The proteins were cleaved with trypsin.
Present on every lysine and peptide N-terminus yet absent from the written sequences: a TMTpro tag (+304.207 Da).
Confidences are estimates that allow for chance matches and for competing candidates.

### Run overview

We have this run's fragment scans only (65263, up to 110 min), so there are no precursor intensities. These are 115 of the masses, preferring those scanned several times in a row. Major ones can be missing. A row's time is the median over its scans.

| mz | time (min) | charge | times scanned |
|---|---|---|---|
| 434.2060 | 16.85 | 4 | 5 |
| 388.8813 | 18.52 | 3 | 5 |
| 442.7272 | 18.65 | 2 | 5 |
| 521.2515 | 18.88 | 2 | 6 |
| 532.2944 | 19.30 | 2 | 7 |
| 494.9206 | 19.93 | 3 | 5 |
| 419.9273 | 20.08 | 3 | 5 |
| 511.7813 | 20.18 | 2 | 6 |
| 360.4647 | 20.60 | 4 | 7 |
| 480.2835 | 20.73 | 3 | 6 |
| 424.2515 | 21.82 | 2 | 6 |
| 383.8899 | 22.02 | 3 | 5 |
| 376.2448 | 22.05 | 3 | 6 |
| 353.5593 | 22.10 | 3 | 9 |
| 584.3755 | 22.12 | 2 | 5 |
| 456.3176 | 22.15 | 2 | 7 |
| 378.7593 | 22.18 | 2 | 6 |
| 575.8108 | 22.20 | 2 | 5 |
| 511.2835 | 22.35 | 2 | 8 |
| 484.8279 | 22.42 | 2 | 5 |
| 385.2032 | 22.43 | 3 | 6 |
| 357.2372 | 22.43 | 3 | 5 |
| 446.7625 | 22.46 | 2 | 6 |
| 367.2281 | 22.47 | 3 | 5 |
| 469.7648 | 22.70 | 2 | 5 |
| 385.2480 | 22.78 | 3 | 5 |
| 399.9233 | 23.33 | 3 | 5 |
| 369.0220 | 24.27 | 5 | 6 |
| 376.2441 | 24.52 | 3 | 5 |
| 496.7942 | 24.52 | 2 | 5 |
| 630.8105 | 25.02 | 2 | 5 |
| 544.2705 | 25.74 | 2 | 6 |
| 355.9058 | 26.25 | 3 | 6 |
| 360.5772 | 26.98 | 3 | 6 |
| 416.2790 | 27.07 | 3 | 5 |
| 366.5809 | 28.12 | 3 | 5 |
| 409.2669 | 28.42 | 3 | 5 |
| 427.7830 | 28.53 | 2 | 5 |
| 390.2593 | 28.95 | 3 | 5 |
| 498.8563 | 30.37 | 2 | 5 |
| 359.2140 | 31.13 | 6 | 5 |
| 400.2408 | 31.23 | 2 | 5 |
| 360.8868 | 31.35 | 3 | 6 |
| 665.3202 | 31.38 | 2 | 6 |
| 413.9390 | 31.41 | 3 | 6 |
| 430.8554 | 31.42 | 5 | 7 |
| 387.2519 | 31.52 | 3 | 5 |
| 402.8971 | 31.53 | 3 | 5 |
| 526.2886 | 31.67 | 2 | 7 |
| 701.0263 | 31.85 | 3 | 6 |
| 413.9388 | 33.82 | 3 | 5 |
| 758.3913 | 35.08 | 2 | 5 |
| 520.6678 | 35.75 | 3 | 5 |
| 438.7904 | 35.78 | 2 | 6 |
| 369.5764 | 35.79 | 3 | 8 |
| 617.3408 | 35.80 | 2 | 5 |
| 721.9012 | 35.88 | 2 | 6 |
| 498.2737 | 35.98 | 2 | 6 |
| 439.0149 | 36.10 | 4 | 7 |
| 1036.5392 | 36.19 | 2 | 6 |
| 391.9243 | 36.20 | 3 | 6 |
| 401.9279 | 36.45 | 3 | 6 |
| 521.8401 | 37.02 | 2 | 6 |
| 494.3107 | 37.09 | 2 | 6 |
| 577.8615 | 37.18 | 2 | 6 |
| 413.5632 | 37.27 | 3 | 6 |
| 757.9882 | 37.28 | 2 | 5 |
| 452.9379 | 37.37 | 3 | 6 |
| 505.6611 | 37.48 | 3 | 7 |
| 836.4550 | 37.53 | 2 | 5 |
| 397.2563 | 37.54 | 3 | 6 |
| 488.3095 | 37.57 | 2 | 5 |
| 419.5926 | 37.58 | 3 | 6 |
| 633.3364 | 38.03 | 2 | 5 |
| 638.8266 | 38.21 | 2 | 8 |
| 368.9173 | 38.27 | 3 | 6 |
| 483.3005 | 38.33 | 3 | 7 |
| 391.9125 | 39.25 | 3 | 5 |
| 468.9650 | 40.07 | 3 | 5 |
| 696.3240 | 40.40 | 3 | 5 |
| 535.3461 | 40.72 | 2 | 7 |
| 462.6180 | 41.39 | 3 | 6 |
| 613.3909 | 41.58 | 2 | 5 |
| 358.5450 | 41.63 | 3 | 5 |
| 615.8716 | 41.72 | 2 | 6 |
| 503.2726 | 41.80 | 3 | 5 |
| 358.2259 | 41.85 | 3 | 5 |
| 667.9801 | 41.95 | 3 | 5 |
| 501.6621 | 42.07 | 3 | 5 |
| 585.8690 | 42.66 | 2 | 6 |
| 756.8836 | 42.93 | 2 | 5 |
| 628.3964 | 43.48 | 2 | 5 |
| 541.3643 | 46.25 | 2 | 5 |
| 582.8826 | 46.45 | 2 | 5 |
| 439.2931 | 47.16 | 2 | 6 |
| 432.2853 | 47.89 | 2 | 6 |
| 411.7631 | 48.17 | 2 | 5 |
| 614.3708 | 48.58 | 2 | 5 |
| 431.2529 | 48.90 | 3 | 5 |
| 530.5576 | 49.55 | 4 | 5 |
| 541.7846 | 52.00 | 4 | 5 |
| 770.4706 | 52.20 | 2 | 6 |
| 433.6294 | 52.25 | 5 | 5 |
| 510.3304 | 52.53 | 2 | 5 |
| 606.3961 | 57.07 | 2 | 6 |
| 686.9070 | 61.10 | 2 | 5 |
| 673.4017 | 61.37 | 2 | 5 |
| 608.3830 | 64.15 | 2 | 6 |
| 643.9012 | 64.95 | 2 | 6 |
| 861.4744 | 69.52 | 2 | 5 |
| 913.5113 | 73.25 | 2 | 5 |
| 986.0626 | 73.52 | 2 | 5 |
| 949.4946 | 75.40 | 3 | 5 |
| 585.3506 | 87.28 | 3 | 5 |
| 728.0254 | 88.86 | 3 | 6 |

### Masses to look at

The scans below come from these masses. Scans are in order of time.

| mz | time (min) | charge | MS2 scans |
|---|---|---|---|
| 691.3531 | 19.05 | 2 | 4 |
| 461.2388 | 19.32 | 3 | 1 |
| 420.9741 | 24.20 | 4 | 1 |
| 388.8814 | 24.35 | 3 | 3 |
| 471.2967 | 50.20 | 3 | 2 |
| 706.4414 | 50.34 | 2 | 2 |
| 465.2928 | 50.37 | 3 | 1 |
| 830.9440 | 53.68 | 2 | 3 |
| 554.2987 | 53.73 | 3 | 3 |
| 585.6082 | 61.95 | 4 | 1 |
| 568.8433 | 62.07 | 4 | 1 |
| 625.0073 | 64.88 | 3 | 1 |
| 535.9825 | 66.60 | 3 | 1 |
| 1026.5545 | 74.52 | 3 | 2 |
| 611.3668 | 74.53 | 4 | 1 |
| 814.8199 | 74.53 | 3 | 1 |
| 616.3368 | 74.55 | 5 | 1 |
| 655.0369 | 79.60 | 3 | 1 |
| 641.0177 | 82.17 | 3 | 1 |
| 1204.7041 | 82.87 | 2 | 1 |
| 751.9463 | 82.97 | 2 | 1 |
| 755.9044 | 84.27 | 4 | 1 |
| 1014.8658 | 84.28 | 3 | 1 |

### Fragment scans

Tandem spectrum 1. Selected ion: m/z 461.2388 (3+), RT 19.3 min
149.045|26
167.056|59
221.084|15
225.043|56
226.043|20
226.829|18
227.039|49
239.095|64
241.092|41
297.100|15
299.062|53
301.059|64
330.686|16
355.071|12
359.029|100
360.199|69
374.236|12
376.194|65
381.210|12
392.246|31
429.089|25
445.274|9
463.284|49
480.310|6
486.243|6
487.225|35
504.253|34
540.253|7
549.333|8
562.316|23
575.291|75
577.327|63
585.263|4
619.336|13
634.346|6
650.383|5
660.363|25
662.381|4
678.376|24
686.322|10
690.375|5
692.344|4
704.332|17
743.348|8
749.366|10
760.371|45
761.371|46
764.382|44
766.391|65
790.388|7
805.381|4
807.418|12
Candidates, best first: {"SANTEAQGSGR": "almost certain"}
Marked peaks: y4 (376.194), y5 (504.253), y6 (575.291), y7 (704.332), y8 (805.381), b1 (392.246), b2 (463.284), b3 (577.327), b4 (678.376), b5 (807.418), y5-18 (486.243), y5-17 (487.225), y7-18 (686.322), b2-18 (445.274), b4-18 (660.363), b5-17 (790.388), a3 (549.333), a4 (650.383)

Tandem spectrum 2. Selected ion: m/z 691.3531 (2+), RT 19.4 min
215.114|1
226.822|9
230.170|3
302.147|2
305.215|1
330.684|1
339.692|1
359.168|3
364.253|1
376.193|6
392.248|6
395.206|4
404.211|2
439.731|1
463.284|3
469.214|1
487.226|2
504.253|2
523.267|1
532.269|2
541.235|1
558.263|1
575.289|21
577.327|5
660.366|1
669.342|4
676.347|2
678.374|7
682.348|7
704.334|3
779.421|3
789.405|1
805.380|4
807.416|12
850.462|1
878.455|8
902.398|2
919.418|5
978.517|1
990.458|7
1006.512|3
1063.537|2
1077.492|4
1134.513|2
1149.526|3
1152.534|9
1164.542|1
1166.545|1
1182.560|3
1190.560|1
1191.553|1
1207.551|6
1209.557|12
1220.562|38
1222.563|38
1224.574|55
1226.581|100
Same neutral mass as scan 1, at another charge and at about the same time. The peaks in common include scan 1's b3, b4, b5, y4, y5, y6, y7 and y8.
Candidates, best first: {"SANTEAQGSGR": "almost certain"}
Marked peaks: y4 (376.193), y5 (504.253), y6 (575.289), y7 (704.334), y8 (805.380), y9 (919.418), y10 (990.458), b1 (392.248), b2 (463.284), b3 (577.327), b4 (678.374), b5 (807.416), b6 (878.455), b7 (1006.512), b8 (1063.537), y2-17 (215.114), y3-17 (302.147), y4-17 (359.168), y5-17 (487.226), y6-17 (558.263), y9-17 (902.398), b4-18 (660.366), b5-18 (789.405), b10-17 (1190.560), a1 (364.253), a5 (779.421), a6 (850.462), a7 (978.517), precursor-18^2+ (682.348), tag ion (305.215)

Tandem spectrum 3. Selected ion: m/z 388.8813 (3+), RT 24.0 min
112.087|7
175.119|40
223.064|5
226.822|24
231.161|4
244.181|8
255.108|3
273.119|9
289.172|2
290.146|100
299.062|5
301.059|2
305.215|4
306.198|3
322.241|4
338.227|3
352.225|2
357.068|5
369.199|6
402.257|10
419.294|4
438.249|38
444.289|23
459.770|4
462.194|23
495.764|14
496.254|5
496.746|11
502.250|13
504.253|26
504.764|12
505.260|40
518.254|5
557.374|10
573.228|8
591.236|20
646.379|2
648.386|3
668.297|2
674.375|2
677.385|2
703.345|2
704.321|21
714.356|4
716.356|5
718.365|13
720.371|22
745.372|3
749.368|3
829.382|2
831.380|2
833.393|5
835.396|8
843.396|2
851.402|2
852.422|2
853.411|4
Candidates, best first: {"RIEGDDR": "highly likely"}
Marked peaks: y1 (175.119), y2 (290.146), y4 (462.194), y5 (591.236), y6 (704.321), b1^2+ (231.161), b3^2+ (352.225), b5^2+ (438.249), b6^2+ (495.764), y2-17 (273.119), y5-18 (573.228), b2-17 (557.374), Imm-R-17 (112.087), tag ion (305.215)

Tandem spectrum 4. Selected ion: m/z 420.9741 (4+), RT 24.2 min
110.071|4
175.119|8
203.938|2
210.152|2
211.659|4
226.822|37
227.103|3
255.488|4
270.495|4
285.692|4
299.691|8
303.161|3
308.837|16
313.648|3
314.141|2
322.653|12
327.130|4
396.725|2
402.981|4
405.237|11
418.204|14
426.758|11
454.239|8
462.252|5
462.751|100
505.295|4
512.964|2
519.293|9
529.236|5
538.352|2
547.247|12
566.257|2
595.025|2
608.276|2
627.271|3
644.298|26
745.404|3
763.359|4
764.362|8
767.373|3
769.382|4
Candidates, best first: {"RHPNDIPENER": "almost certain"}
Marked peaks: y1 (175.119), y3 (418.204), y4 (547.247), y5 (644.298), y5^2+ (322.653), b2^2+ (299.691), b4^2+ (405.237), b4^3+ (270.495), b5^2+ (462.751), b5^3+ (308.837), b6^2+ (519.293), y4-18 (529.236), y5-17 (627.271), y5-18^2+ (313.648), y5-17^2+ (314.141), b4-17^2+ (396.725), b5-17^2+ (454.239), PE internal (227.103), PND internal (327.130), Imm-H (110.071)

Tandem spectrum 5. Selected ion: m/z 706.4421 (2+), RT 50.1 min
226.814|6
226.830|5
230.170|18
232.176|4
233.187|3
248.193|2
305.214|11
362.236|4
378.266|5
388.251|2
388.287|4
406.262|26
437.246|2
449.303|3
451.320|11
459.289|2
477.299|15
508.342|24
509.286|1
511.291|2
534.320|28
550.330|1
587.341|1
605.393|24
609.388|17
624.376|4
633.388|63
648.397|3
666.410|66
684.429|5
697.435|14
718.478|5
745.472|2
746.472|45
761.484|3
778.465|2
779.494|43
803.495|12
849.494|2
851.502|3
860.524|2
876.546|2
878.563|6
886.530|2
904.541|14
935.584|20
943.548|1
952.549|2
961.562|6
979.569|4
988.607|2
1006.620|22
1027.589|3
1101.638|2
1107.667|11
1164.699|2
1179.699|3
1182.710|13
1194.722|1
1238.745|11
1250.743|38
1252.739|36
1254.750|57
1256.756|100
Candidates, best first: {"TAGVIGTGK": "almost certain"}
Marked peaks: y1 (451.320), y2 (508.342), y3 (609.388), y4 (666.410), y5 (779.494), y6 (878.563), y7 (935.584), y8 (1006.620), b1 (406.262), b2 (477.299), b3 (534.320), b4 (633.388), b5 (746.472), b6 (803.495), b7 (904.541), b8 (961.562), y4-18 (648.397), y5-18 (761.484), y8-18 (988.607), b2-18 (459.289), b7-18 (886.530), b8-18 (943.548), a1 (378.266), a2 (449.303), a4 (605.393), a5 (718.478), a7 (876.546), precursor-18^2+ (697.435), tag ion (305.214)

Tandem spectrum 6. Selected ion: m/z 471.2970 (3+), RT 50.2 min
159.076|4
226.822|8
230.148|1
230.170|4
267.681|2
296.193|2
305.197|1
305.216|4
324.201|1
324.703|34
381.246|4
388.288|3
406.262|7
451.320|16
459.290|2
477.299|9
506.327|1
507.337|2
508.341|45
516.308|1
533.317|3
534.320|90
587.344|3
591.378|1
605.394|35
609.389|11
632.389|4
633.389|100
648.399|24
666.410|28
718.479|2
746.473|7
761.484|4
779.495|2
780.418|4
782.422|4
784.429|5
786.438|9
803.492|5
The same neutral mass as scan 5, in a different charge state and at about the same time. The peaks in common include that scan's b4, b5, b6, y1, y2, y3, y4 and y5.
Candidates, best first: {"TAGVIGTGK": "almost certain"}
Marked peaks: y1 (451.320), y2 (508.341), y3 (609.389), y3^2+ (305.197), y4 (666.410), y5 (779.495), b1 (406.262), b2 (477.299), b3 (534.320), b4 (633.389), b5 (746.473), b6 (803.492), y3-18 (591.378), y3-18^2+ (296.193), y4-18 (648.399), y4-18^2+ (324.703), y5-18 (761.484), y5-18^2+ (381.246), b2-18 (459.290), b3-18 (516.308), a3 (506.327), a4 (605.394), a5 (718.479), GT internal (159.076), tag ion (305.216)

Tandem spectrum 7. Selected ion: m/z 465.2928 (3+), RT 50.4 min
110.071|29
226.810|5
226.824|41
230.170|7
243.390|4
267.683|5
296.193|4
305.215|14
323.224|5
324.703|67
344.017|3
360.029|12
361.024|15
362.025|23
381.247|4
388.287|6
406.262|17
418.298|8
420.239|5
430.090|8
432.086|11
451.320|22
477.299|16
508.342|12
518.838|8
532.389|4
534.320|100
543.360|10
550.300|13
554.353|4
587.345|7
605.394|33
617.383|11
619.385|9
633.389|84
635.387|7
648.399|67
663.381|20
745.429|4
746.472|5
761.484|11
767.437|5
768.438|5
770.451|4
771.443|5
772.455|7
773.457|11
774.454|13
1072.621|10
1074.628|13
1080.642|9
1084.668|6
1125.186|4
Compared with scan 6, the neutral mass is about 18.01 Da lighter. The peaks in common include scan 6's b1, b2, b3, b4, b5, y1 and y2. Moved by the same mass, divided by the ion's charge: that scan's y3^2+ to 296.193, y4 to 648.399, y5 to 761.484.
Candidates, best first: {"TAGVIGT[-18.0106]GK": "highly likely"}
Marked peaks: y1 (451.320), y2 (508.342), y3^2+ (296.193), y4 (648.399), y4^2+ (324.703), y5 (761.484), y5^2+ (381.247), b1 (406.262), b2 (477.299), b3 (534.320), b4 (633.389), b5 (746.472), a4 (605.394), tag ion (305.215)

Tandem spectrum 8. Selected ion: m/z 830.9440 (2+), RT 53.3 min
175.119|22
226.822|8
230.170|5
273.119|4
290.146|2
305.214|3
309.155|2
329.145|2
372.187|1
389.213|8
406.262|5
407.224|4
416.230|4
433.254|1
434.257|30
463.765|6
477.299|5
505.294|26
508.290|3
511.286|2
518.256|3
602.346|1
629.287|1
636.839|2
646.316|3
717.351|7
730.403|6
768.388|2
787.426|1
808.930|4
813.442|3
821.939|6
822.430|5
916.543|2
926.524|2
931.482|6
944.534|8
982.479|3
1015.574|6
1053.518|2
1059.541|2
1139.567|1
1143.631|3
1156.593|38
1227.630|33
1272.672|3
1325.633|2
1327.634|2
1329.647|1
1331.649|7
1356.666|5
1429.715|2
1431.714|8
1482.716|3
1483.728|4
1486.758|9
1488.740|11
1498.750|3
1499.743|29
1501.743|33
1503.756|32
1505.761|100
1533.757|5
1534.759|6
Candidates, best first: {"EAPQTLAQEVDR": "almost certain"}
Marked peaks: y1 (175.119), y2 (290.146), y3 (389.213), y4 (518.256), y5 (646.316), y6 (717.351), y8 (931.482), y9 (1059.541), y10 (1156.593), y11 (1227.630), b1 (434.257), b2 (505.294), b3 (602.346), b4 (730.403), b6 (944.534), b7 (1015.574), b8 (1143.631), b9 (1272.672), b11 (1486.758), y2-17 (273.119), y3-17 (372.187), y5-17 (629.287), y10-17 (1139.567), b5-18 (813.442), b6-18 (926.524), a1 (406.262), a2 (477.299), a6 (916.543), precursor-18^2+ (821.939), precursor-17^2+ (822.430), AQE internal (329.145), PQTLA internal (511.286), tag ion (305.214)

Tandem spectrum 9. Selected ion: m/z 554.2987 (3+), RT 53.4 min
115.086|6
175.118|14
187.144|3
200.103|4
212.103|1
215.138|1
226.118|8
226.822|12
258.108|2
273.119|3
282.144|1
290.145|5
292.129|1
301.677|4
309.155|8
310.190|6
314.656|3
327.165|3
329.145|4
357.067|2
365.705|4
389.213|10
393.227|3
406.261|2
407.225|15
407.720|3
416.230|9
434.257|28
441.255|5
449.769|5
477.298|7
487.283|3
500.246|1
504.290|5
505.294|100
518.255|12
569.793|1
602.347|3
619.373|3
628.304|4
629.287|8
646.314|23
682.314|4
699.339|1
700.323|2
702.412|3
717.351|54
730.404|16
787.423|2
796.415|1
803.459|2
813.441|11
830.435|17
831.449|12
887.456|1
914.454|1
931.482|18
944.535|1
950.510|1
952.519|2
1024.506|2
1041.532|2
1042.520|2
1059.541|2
The same neutral mass as scan 8, at another charge and at about the same time. Shared peaks include that scan's y1, y2, y3, y4, y5, y6, y8 and y9.
Candidates, best first: {"EAPQTLAQEVDR": "almost certain"}
Marked peaks: y1 (175.118), y2 (290.145), y3 (389.213), y4 (518.255), y5 (646.314), y6 (717.351), y7 (830.435), y8 (931.482), y9 (1059.541), b1 (434.257), b2 (505.294), b3 (602.347), b4 (730.404), b5 (831.449), b6 (944.535), y2-17 (273.119), y4-18 (500.246), y5-18 (628.304), y5-17 (629.287), y5-18^2+ (314.656), y6-18 (699.339), y6-17 (700.323), y8-17 (914.454), y9-18 (1041.532), y9-17 (1042.520), y10-18^2+ (569.793), b2-18 (487.283), b5-18 (813.441), a1 (406.261), a2 (477.298), a4 (702.412), a5 (803.459), TL-28 internal (187.144), AQ internal (200.103), TL internal (215.138), PQ internal (226.118), QE internal (258.108), PQT-18 internal (309.155), PQT internal (327.165), AQE internal (329.145)

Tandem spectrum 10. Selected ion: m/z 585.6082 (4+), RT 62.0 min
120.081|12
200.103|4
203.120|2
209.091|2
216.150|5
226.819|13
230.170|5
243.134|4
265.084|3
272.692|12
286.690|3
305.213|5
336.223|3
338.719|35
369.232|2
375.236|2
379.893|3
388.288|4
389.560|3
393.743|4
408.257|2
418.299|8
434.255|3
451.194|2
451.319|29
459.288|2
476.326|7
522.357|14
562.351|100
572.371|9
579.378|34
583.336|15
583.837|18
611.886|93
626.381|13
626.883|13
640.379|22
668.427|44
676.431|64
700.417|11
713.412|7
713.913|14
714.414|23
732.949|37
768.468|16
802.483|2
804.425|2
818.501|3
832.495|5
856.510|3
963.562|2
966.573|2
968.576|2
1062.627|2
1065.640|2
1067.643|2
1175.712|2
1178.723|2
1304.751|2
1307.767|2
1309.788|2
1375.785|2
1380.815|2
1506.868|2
Candidates, best first: {"LTKGDVLEAQPGAK": "highly likely"}
Marked peaks: y1 (451.319), y2 (522.357), y3 (579.378), y4 (676.431), y4^2+ (338.719), b1 (418.299), b3^2+ (476.326), b5^2+ (562.351), b6^2+ (611.886), b7^2+ (668.427), b8^2+ (732.949), b9^2+ (768.468), b10^2+ (832.495), AQ internal (200.103), LE internal (243.134), tag ion (305.213)

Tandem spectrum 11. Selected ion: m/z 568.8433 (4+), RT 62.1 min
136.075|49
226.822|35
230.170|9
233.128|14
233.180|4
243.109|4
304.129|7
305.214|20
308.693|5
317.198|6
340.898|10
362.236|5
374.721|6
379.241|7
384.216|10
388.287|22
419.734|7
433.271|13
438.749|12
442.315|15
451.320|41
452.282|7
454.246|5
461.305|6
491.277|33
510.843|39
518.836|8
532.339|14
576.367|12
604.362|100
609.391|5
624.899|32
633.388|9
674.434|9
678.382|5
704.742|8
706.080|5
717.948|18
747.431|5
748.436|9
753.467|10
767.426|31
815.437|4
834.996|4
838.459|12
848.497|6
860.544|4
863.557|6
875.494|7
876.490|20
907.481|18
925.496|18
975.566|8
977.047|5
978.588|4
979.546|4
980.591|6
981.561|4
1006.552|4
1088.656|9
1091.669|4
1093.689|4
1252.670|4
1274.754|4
Candidates, best first: {"GELYASVIDHKK": "more likely than not", "GEIYASVIDHKK": "less likely"}
Marked peaks (top candidate): y1 (451.320), y2^2+ (442.315), y3^2+ (510.843), y3^3+ (340.898), y4^3+ (379.241), y5^2+ (624.899), y6^2+ (674.434), y7^2+ (717.948), y8^2+ (753.467), y9^2+ (834.996), b1 (362.236), b2 (491.277), b3 (604.362), b4 (767.426), b5 (838.459), b6 (925.496), b9 (1252.670), b6-18 (907.481), b7-18 (1006.552), a3 (576.367), Imm-Y (136.075), tag ion (305.214)

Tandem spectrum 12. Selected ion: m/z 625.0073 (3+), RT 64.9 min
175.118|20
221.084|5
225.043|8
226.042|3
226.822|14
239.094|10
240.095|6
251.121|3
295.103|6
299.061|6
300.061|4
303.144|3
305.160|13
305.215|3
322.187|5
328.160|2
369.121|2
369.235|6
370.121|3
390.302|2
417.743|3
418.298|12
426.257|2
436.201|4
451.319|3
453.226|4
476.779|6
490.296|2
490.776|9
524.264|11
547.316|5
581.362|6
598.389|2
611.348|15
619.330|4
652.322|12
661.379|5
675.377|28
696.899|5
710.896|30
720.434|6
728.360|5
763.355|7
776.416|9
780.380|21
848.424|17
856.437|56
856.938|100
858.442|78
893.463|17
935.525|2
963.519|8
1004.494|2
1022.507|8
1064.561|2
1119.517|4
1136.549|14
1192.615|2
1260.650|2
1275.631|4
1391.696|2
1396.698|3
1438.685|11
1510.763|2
Candidates, best first: {"IYRNEIQQAMFR": "almost certain"}
Marked peaks: y1 (175.118), y2 (322.187), y3 (453.226), y4 (524.264), y5 (652.322), y6 (780.380), y7 (893.463), y8 (1022.507), y9 (1136.549), y11^2+ (728.360), b1 (418.298), b2 (581.362), b3^2+ (369.235), b4^2+ (426.257), b5^2+ (490.776), b6^2+ (547.316), b7^2+ (611.348), b8^2+ (675.377), b9^2+ (710.896), b10^2+ (776.416), y2-17 (305.160), y3-17 (436.201), y6-17 (763.355), y8-18 (1004.494), y9-17 (1119.517), y10-17 (1275.631), y11-17 (1438.685), b3-17 (720.434), b4-17^2+ (417.743), b5-17 (963.519), a1 (390.302), precursor-17^3+ (619.330), QQA internal (328.160), tag ion (305.215)

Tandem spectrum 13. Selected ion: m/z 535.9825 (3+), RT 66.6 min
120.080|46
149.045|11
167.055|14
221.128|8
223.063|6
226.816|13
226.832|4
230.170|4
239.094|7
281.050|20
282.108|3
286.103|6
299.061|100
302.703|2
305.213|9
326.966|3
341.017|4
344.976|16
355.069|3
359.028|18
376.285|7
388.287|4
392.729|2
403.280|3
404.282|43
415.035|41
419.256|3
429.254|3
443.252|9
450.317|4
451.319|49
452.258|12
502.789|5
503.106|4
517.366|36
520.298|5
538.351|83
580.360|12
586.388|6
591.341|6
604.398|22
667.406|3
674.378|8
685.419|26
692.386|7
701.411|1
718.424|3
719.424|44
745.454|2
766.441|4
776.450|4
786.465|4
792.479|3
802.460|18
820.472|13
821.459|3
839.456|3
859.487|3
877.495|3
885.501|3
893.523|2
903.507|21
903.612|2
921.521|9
Candidates, best first: {"VLSDTTFSK": "almost certain"}
Marked peaks: y1 (451.319), y2 (538.351), y3 (685.419), y4 (786.465), b1 (404.282), b2 (517.366), b3 (604.398), b4 (719.424), b5 (820.472), b6 (921.521), y3-18 (667.406), b3-18 (586.388), b4-18 (701.411), b5-18 (802.460), b6-18 (903.507), a1 (376.285), a5 (792.479), a6 (893.523), Imm-F (120.080), tag ion (305.213)

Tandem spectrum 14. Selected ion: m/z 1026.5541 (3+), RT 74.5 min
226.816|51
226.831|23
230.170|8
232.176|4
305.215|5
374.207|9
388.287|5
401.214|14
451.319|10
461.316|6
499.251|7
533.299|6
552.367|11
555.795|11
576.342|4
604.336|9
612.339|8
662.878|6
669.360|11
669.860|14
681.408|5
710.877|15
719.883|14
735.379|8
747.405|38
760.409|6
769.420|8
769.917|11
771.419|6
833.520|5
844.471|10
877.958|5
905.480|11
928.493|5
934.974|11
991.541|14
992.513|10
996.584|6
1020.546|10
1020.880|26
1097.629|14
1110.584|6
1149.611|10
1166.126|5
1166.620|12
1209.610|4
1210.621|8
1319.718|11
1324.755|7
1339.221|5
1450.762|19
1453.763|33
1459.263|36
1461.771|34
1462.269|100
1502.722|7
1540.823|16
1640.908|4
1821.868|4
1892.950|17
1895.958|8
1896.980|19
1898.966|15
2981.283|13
Candidates, best first: {"RGNDYSILNTVSENLTYKPER": "almost certain"}
Marked peaks: y3 (401.214), y4 (833.520), y5 (996.584), y6 (1097.629), y8 (1324.755), y8^2+ (662.878), y10 (1540.823), y17^2+ (1166.126), b1 (461.316), b4 (747.405), b4^2+ (374.207), b6^2+ (499.251), b7 (1110.584), b7^2+ (555.795), b8^2+ (612.339), b9^2+ (669.360), b10^2+ (719.883), b11^2+ (769.420), b18^2+ (1339.221), b9-18 (1319.718), b10-18^2+ (710.877), b11-18^2+ (760.409), precursor-18^3+ (1020.546), precursor-17^3+ (1020.880), tag ion (305.215), b9^2+ 13C (669.860), b11^2+ 13C (769.917), y17^2+ 13C (1166.620)
Probable second peptide in the scan: GGNAMGLSAFYETK, charge 2, m/z 1027.55; its peaks: y1 (451.319), b3 (533.299), y2 (552.367), b4 (604.336), y3 (681.408), b5 (735.379), y4 (844.471), b7 (905.480), y5 (991.541), b8 (992.513), y7 (1149.611), b10 (1210.621), y10 (1450.762), b12 (1502.722)

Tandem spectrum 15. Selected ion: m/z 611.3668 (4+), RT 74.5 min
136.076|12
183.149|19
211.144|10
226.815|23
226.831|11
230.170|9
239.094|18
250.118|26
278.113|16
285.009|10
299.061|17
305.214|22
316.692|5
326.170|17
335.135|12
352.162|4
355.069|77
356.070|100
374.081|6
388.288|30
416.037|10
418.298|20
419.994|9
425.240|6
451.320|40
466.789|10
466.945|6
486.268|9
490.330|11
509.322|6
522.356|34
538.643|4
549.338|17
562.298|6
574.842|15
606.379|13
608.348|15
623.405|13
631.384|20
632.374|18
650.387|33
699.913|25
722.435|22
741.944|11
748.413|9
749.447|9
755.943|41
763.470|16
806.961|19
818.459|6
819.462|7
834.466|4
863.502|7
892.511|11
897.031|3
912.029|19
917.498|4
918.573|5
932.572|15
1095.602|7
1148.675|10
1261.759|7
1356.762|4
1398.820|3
Candidates, best first: {"LMTLEQ[+0.9840]GKPLAEAK": "highly likely"}
Marked peaks: y1 (451.320), y2 (522.356), y4 (722.435), y6 (932.572), y6^2+ (466.789), y11^2+ (897.031), b1 (418.298), b2 (549.338), b3 (650.387), b4 (763.470), b5 (892.511), b8^2+ (755.943), b3-18 (632.374), EQ[+0.9840]GK internal (748.413), tag ion (305.214)

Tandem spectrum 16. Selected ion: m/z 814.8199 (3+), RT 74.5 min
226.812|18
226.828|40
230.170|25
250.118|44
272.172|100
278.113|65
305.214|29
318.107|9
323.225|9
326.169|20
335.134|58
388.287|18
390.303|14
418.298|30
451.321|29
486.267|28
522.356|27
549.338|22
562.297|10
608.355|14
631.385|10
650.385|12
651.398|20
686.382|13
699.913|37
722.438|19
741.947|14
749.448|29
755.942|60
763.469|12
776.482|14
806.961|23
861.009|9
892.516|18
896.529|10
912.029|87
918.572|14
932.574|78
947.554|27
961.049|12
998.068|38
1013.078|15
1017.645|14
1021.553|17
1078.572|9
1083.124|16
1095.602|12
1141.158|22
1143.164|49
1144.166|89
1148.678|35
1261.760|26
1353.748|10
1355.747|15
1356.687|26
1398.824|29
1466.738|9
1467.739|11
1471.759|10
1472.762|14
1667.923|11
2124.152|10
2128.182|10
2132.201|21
Same neutral mass as scan 15, in a different charge state and at about the same time. The peaks in common include that scan's b3, b4, b5, b8^2+, y1, y2, y4 and y6.
Candidates, best first: {"LMTLEQ[+0.9840]GKPLAEAK": "almost certain"}
Marked peaks: y1 (451.321), y2 (522.356), y3 (651.398), y4 (722.438), y6 (932.574), y12^2+ (947.554), y13^2+ (1013.078), b1 (418.298), b2 (549.338), b3 (650.385), b4 (763.469), b5 (892.516), b6 (1021.553), b7 (1078.572), b8^2+ (755.942), b10^2+ (861.009), b11^2+ (896.529), b12^2+ (961.049), a1 (390.303), tag ion (305.214)

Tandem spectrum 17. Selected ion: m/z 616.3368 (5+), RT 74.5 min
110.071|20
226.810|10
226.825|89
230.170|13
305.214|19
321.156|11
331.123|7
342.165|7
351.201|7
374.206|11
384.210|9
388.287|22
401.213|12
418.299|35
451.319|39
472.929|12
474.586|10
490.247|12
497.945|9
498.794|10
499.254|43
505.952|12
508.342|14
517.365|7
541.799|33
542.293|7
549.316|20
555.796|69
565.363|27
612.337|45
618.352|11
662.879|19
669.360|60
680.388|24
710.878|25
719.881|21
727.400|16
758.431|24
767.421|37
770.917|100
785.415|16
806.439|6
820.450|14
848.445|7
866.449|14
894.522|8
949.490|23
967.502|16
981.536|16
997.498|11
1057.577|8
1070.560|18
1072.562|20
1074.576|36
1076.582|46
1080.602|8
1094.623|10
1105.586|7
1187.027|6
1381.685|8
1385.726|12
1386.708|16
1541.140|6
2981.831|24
The same neutral mass as scan 14, at another charge and at about the same time. Recurring here: that scan's b4^2+, b6^2+, b7^2+, b8^2+, b9^2+, b10^2+, y3 and y8^2+.
Candidates, best first: {"RGNDYSILNTVSENLTYKPER": "almost certain"}
Marked peaks: y3 (401.213), y5^2+ (498.794), y6^2+ (549.316), y8^2+ (662.879), y9^2+ (727.400), y10^2+ (770.917), y11^2+ (820.450), b4^2+ (374.206), b6 (997.498), b6^2+ (499.254), b7^2+ (555.796), b8^2+ (612.337), b9^2+ (669.360), b10^2+ (719.881), y6-17 (1080.602), b6-18^2+ (490.247), b10-18^2+ (710.878), SEN internal (331.123), tag ion (305.214)

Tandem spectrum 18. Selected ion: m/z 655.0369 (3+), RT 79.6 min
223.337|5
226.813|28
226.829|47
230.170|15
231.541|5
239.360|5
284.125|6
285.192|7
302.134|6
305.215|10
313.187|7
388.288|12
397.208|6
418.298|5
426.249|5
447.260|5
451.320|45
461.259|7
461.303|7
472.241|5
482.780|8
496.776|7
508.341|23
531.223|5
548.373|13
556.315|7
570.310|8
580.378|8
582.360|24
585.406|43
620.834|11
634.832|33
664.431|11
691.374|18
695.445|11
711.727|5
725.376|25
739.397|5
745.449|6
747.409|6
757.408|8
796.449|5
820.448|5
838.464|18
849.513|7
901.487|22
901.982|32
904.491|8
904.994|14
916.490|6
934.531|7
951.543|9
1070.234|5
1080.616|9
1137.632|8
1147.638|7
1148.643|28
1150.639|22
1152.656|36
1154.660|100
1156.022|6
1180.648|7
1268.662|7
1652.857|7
Candidates, best first: {"RDPTFAFELMK": "almost certain"}
Marked peaks: y1 (451.320), y2 (582.360), y3 (695.445), b5^2+ (461.259), b6^2+ (496.776), b7^2+ (570.310), b8 (1268.662), b8^2+ (634.832), b9^2+ (691.374), b5-17 (904.491), tag ion (305.215)
Probable second peptide in the scan: AAYDLLALR, charge 2, m/z 655.39; its peaks: y5 (585.406), b4 (725.376), b5 (838.464), y8 (934.531), b6 (951.543)

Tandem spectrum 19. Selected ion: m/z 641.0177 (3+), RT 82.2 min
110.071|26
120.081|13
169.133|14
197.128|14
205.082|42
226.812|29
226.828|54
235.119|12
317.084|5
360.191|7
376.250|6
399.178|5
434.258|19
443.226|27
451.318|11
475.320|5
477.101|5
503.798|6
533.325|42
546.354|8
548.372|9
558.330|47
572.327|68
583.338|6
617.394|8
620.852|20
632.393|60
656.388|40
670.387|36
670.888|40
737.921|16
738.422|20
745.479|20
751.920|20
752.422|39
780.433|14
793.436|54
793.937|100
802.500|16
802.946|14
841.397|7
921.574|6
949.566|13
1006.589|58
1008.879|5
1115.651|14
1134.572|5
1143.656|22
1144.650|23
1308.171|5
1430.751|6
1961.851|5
Candidates, best first: {"EVVIGFGHPVYTIAD": "almost certain"}
Marked peaks: y2 (205.082), b1 (434.258), b2 (533.325), b3 (632.393), b4 (745.479), b5 (802.500), b6 (949.566), b7 (1006.589), b8 (1143.656), b8^2+ (572.327), b9^2+ (620.852), b10^2+ (670.387), b11^2+ (751.920), b12-18^2+ (793.436), a6 (921.574), a8 (1115.651), PV-28 internal (169.133), PV internal (197.128), HP internal (235.119), PVY internal (360.191), GFGH internal (399.178), Imm-H (110.071), Imm-F (120.081), b10^2+ 13C (670.888), b12-18^2+ 13C (793.937)

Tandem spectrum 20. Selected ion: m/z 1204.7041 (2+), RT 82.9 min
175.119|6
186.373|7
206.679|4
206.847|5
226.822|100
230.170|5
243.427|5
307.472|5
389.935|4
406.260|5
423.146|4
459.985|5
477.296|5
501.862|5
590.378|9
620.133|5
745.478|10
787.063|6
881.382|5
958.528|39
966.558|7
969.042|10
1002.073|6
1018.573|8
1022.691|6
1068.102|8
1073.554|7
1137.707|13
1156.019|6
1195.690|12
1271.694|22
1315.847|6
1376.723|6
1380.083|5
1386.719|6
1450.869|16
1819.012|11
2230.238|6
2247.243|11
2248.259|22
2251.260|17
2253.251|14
Candidates, best first: {"TALKDVVDAATNEVVVR": "almost certain"}
Marked peaks: y1 (175.119), y9 (958.528), y10 (1073.554), y12 (1271.694), y13 (1386.719), y14 (1819.012), y15^2+ (966.558), y16^2+ (1002.073), b1 (406.260), b2 (477.296), b3 (590.378), b4 (1022.691), b5 (1137.707), b8 (1450.869), b13^2+ (969.042), b14^2+ (1018.573), b15^2+ (1068.102), precursor-18^2+ (1195.690)

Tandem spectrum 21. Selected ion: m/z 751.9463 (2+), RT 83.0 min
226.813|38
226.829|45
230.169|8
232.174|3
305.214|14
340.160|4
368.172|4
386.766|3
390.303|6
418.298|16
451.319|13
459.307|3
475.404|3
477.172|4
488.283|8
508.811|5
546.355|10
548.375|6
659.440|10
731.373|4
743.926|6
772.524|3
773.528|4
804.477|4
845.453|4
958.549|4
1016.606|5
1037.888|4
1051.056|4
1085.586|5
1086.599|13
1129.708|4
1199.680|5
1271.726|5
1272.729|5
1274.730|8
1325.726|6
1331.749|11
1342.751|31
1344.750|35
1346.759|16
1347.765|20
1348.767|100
Candidates, best first: {"LQIINELAER": "highly likely"}
Marked peaks: y4 (488.283), y6 (731.373), y9 (1085.586), b1 (418.298), b2 (546.355), b3 (659.440), b4 (772.524), a1 (390.303), tag ion (305.214)

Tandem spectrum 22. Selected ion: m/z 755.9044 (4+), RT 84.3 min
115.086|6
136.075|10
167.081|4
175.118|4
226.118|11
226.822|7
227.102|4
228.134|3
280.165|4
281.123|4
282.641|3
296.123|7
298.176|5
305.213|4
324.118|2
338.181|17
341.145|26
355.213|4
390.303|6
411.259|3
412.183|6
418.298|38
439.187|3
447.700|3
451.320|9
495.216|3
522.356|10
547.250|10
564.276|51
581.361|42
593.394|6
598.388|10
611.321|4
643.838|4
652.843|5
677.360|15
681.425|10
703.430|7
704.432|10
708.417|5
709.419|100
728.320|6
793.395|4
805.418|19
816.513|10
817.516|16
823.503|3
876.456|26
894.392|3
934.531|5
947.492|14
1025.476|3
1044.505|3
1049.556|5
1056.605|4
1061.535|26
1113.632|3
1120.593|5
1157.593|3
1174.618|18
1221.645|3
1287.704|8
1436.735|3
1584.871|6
Candidates, best first: {"LYQPQDATTNPSLILNAAQIPEYR": "almost certain"}
Marked peaks: y1 (175.118), y2 (338.181), y4 (564.276), y4^2+ (282.641), y5 (677.360), y6 (805.418), y7 (876.456), y8 (947.492), y9 (1061.535), y10 (1174.618), y11 (1287.704), y14 (1584.871), b1 (418.298), b2 (581.361), b3 (709.419), b5 (934.531), b6 (1049.556), b7 (1120.593), b8 (1221.645), b10 (1436.735), y4-17 (547.250), y9-17 (1044.505), y10-17 (1157.593), a1 (390.303), a3 (681.425), QP internal (226.118), PE internal (227.102), LN internal (228.134), PSL-18 internal (280.165), PSL internal (298.176), PQD internal (341.145), PSLI internal (411.259), PQDA internal (412.183), Imm-Y (136.075), tag ion (305.213)

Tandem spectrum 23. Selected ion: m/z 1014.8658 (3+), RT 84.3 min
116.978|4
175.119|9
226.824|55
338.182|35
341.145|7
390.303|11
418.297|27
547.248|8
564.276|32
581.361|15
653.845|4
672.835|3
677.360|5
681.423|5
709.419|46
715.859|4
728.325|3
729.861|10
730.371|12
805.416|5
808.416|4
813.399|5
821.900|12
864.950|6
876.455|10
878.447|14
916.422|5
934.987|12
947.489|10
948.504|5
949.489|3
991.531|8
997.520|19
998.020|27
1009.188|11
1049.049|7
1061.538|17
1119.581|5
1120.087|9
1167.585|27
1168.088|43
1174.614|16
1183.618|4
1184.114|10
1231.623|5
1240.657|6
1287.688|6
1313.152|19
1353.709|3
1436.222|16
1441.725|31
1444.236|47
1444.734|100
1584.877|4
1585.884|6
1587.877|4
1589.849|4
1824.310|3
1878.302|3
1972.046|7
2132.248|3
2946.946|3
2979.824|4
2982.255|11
Relative to scan 22, this peptide measures about 21.99 Da heavier. The peaks in common include scan 22's y4, y5, y6, y7, y8, y9, y10 and y14.
Candidates, best first: {"LYQPQDATTNPSLILNAAQIPEYR with a sodium ion in place of a proton (+21.982 Da); the site is not settled": "highly likely"}
Marked peaks: y1 (175.119), y2 (338.182), y4 (564.276), y5 (677.360), y6 (805.416), y7 (876.455), y8 (947.489), y9 (1061.538), y10 (1174.614), y14 (1584.877), y18 (1972.046), y21^2+ (1167.585), y22^2+ (1231.623), y23^2+ (1313.152), b1 (418.297), b2 (581.361), b3 (709.419), y4-17 (547.248), a1 (390.303), a3 (681.423), precursor-17^3+ (1009.188), y21^2+ 13C (1168.088), y14 13C (1585.884)

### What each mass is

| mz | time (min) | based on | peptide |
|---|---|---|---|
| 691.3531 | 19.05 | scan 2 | SANTEAQGSGR |
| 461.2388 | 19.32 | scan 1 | SANTEAQGSGR |
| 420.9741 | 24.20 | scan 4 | RHPNDIPENER |
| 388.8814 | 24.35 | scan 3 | RIEGDDR |
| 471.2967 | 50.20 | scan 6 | TAGVIGTGK |
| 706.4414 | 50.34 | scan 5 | TAGVIGTGK |
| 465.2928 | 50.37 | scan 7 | TAGVIGT[-18.0106]GK |
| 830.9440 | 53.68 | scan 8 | EAPQTLAQEVDR |
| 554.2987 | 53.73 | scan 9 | EAPQTLAQEVDR |
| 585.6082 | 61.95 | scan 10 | LTKGDVLEAQPGAK |
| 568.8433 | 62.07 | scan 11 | GELYASVIDHKK (I or L uncertain) |
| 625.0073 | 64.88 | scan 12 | IYRNEIQQAMFR |
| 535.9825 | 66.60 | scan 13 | VLSDTTFSK |
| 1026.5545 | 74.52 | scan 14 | RGNDYSILNTVSENLTYKPER |
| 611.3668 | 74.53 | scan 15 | LMTLEQ[+0.9840]GKPLAEAK |
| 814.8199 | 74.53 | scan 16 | LMTLEQ[+0.9840]GKPLAEAK |
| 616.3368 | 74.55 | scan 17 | RGNDYSILNTVSENLTYKPER |
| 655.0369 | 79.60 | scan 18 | RDPTFAFELMK |
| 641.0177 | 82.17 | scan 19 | EVVIGFGHPVYTIAD |
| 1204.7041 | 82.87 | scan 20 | TALKDVVDAATNEVVVR |
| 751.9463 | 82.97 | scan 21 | LQIINELAER |
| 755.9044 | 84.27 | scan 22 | LYQPQDATTNPSLILNAAQIPEYR |
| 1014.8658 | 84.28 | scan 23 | LYQPQDATTNPSLILNAAQIPEYR, carrying a sodium ion in place of a proton (+21.982 Da) at an undetermined site |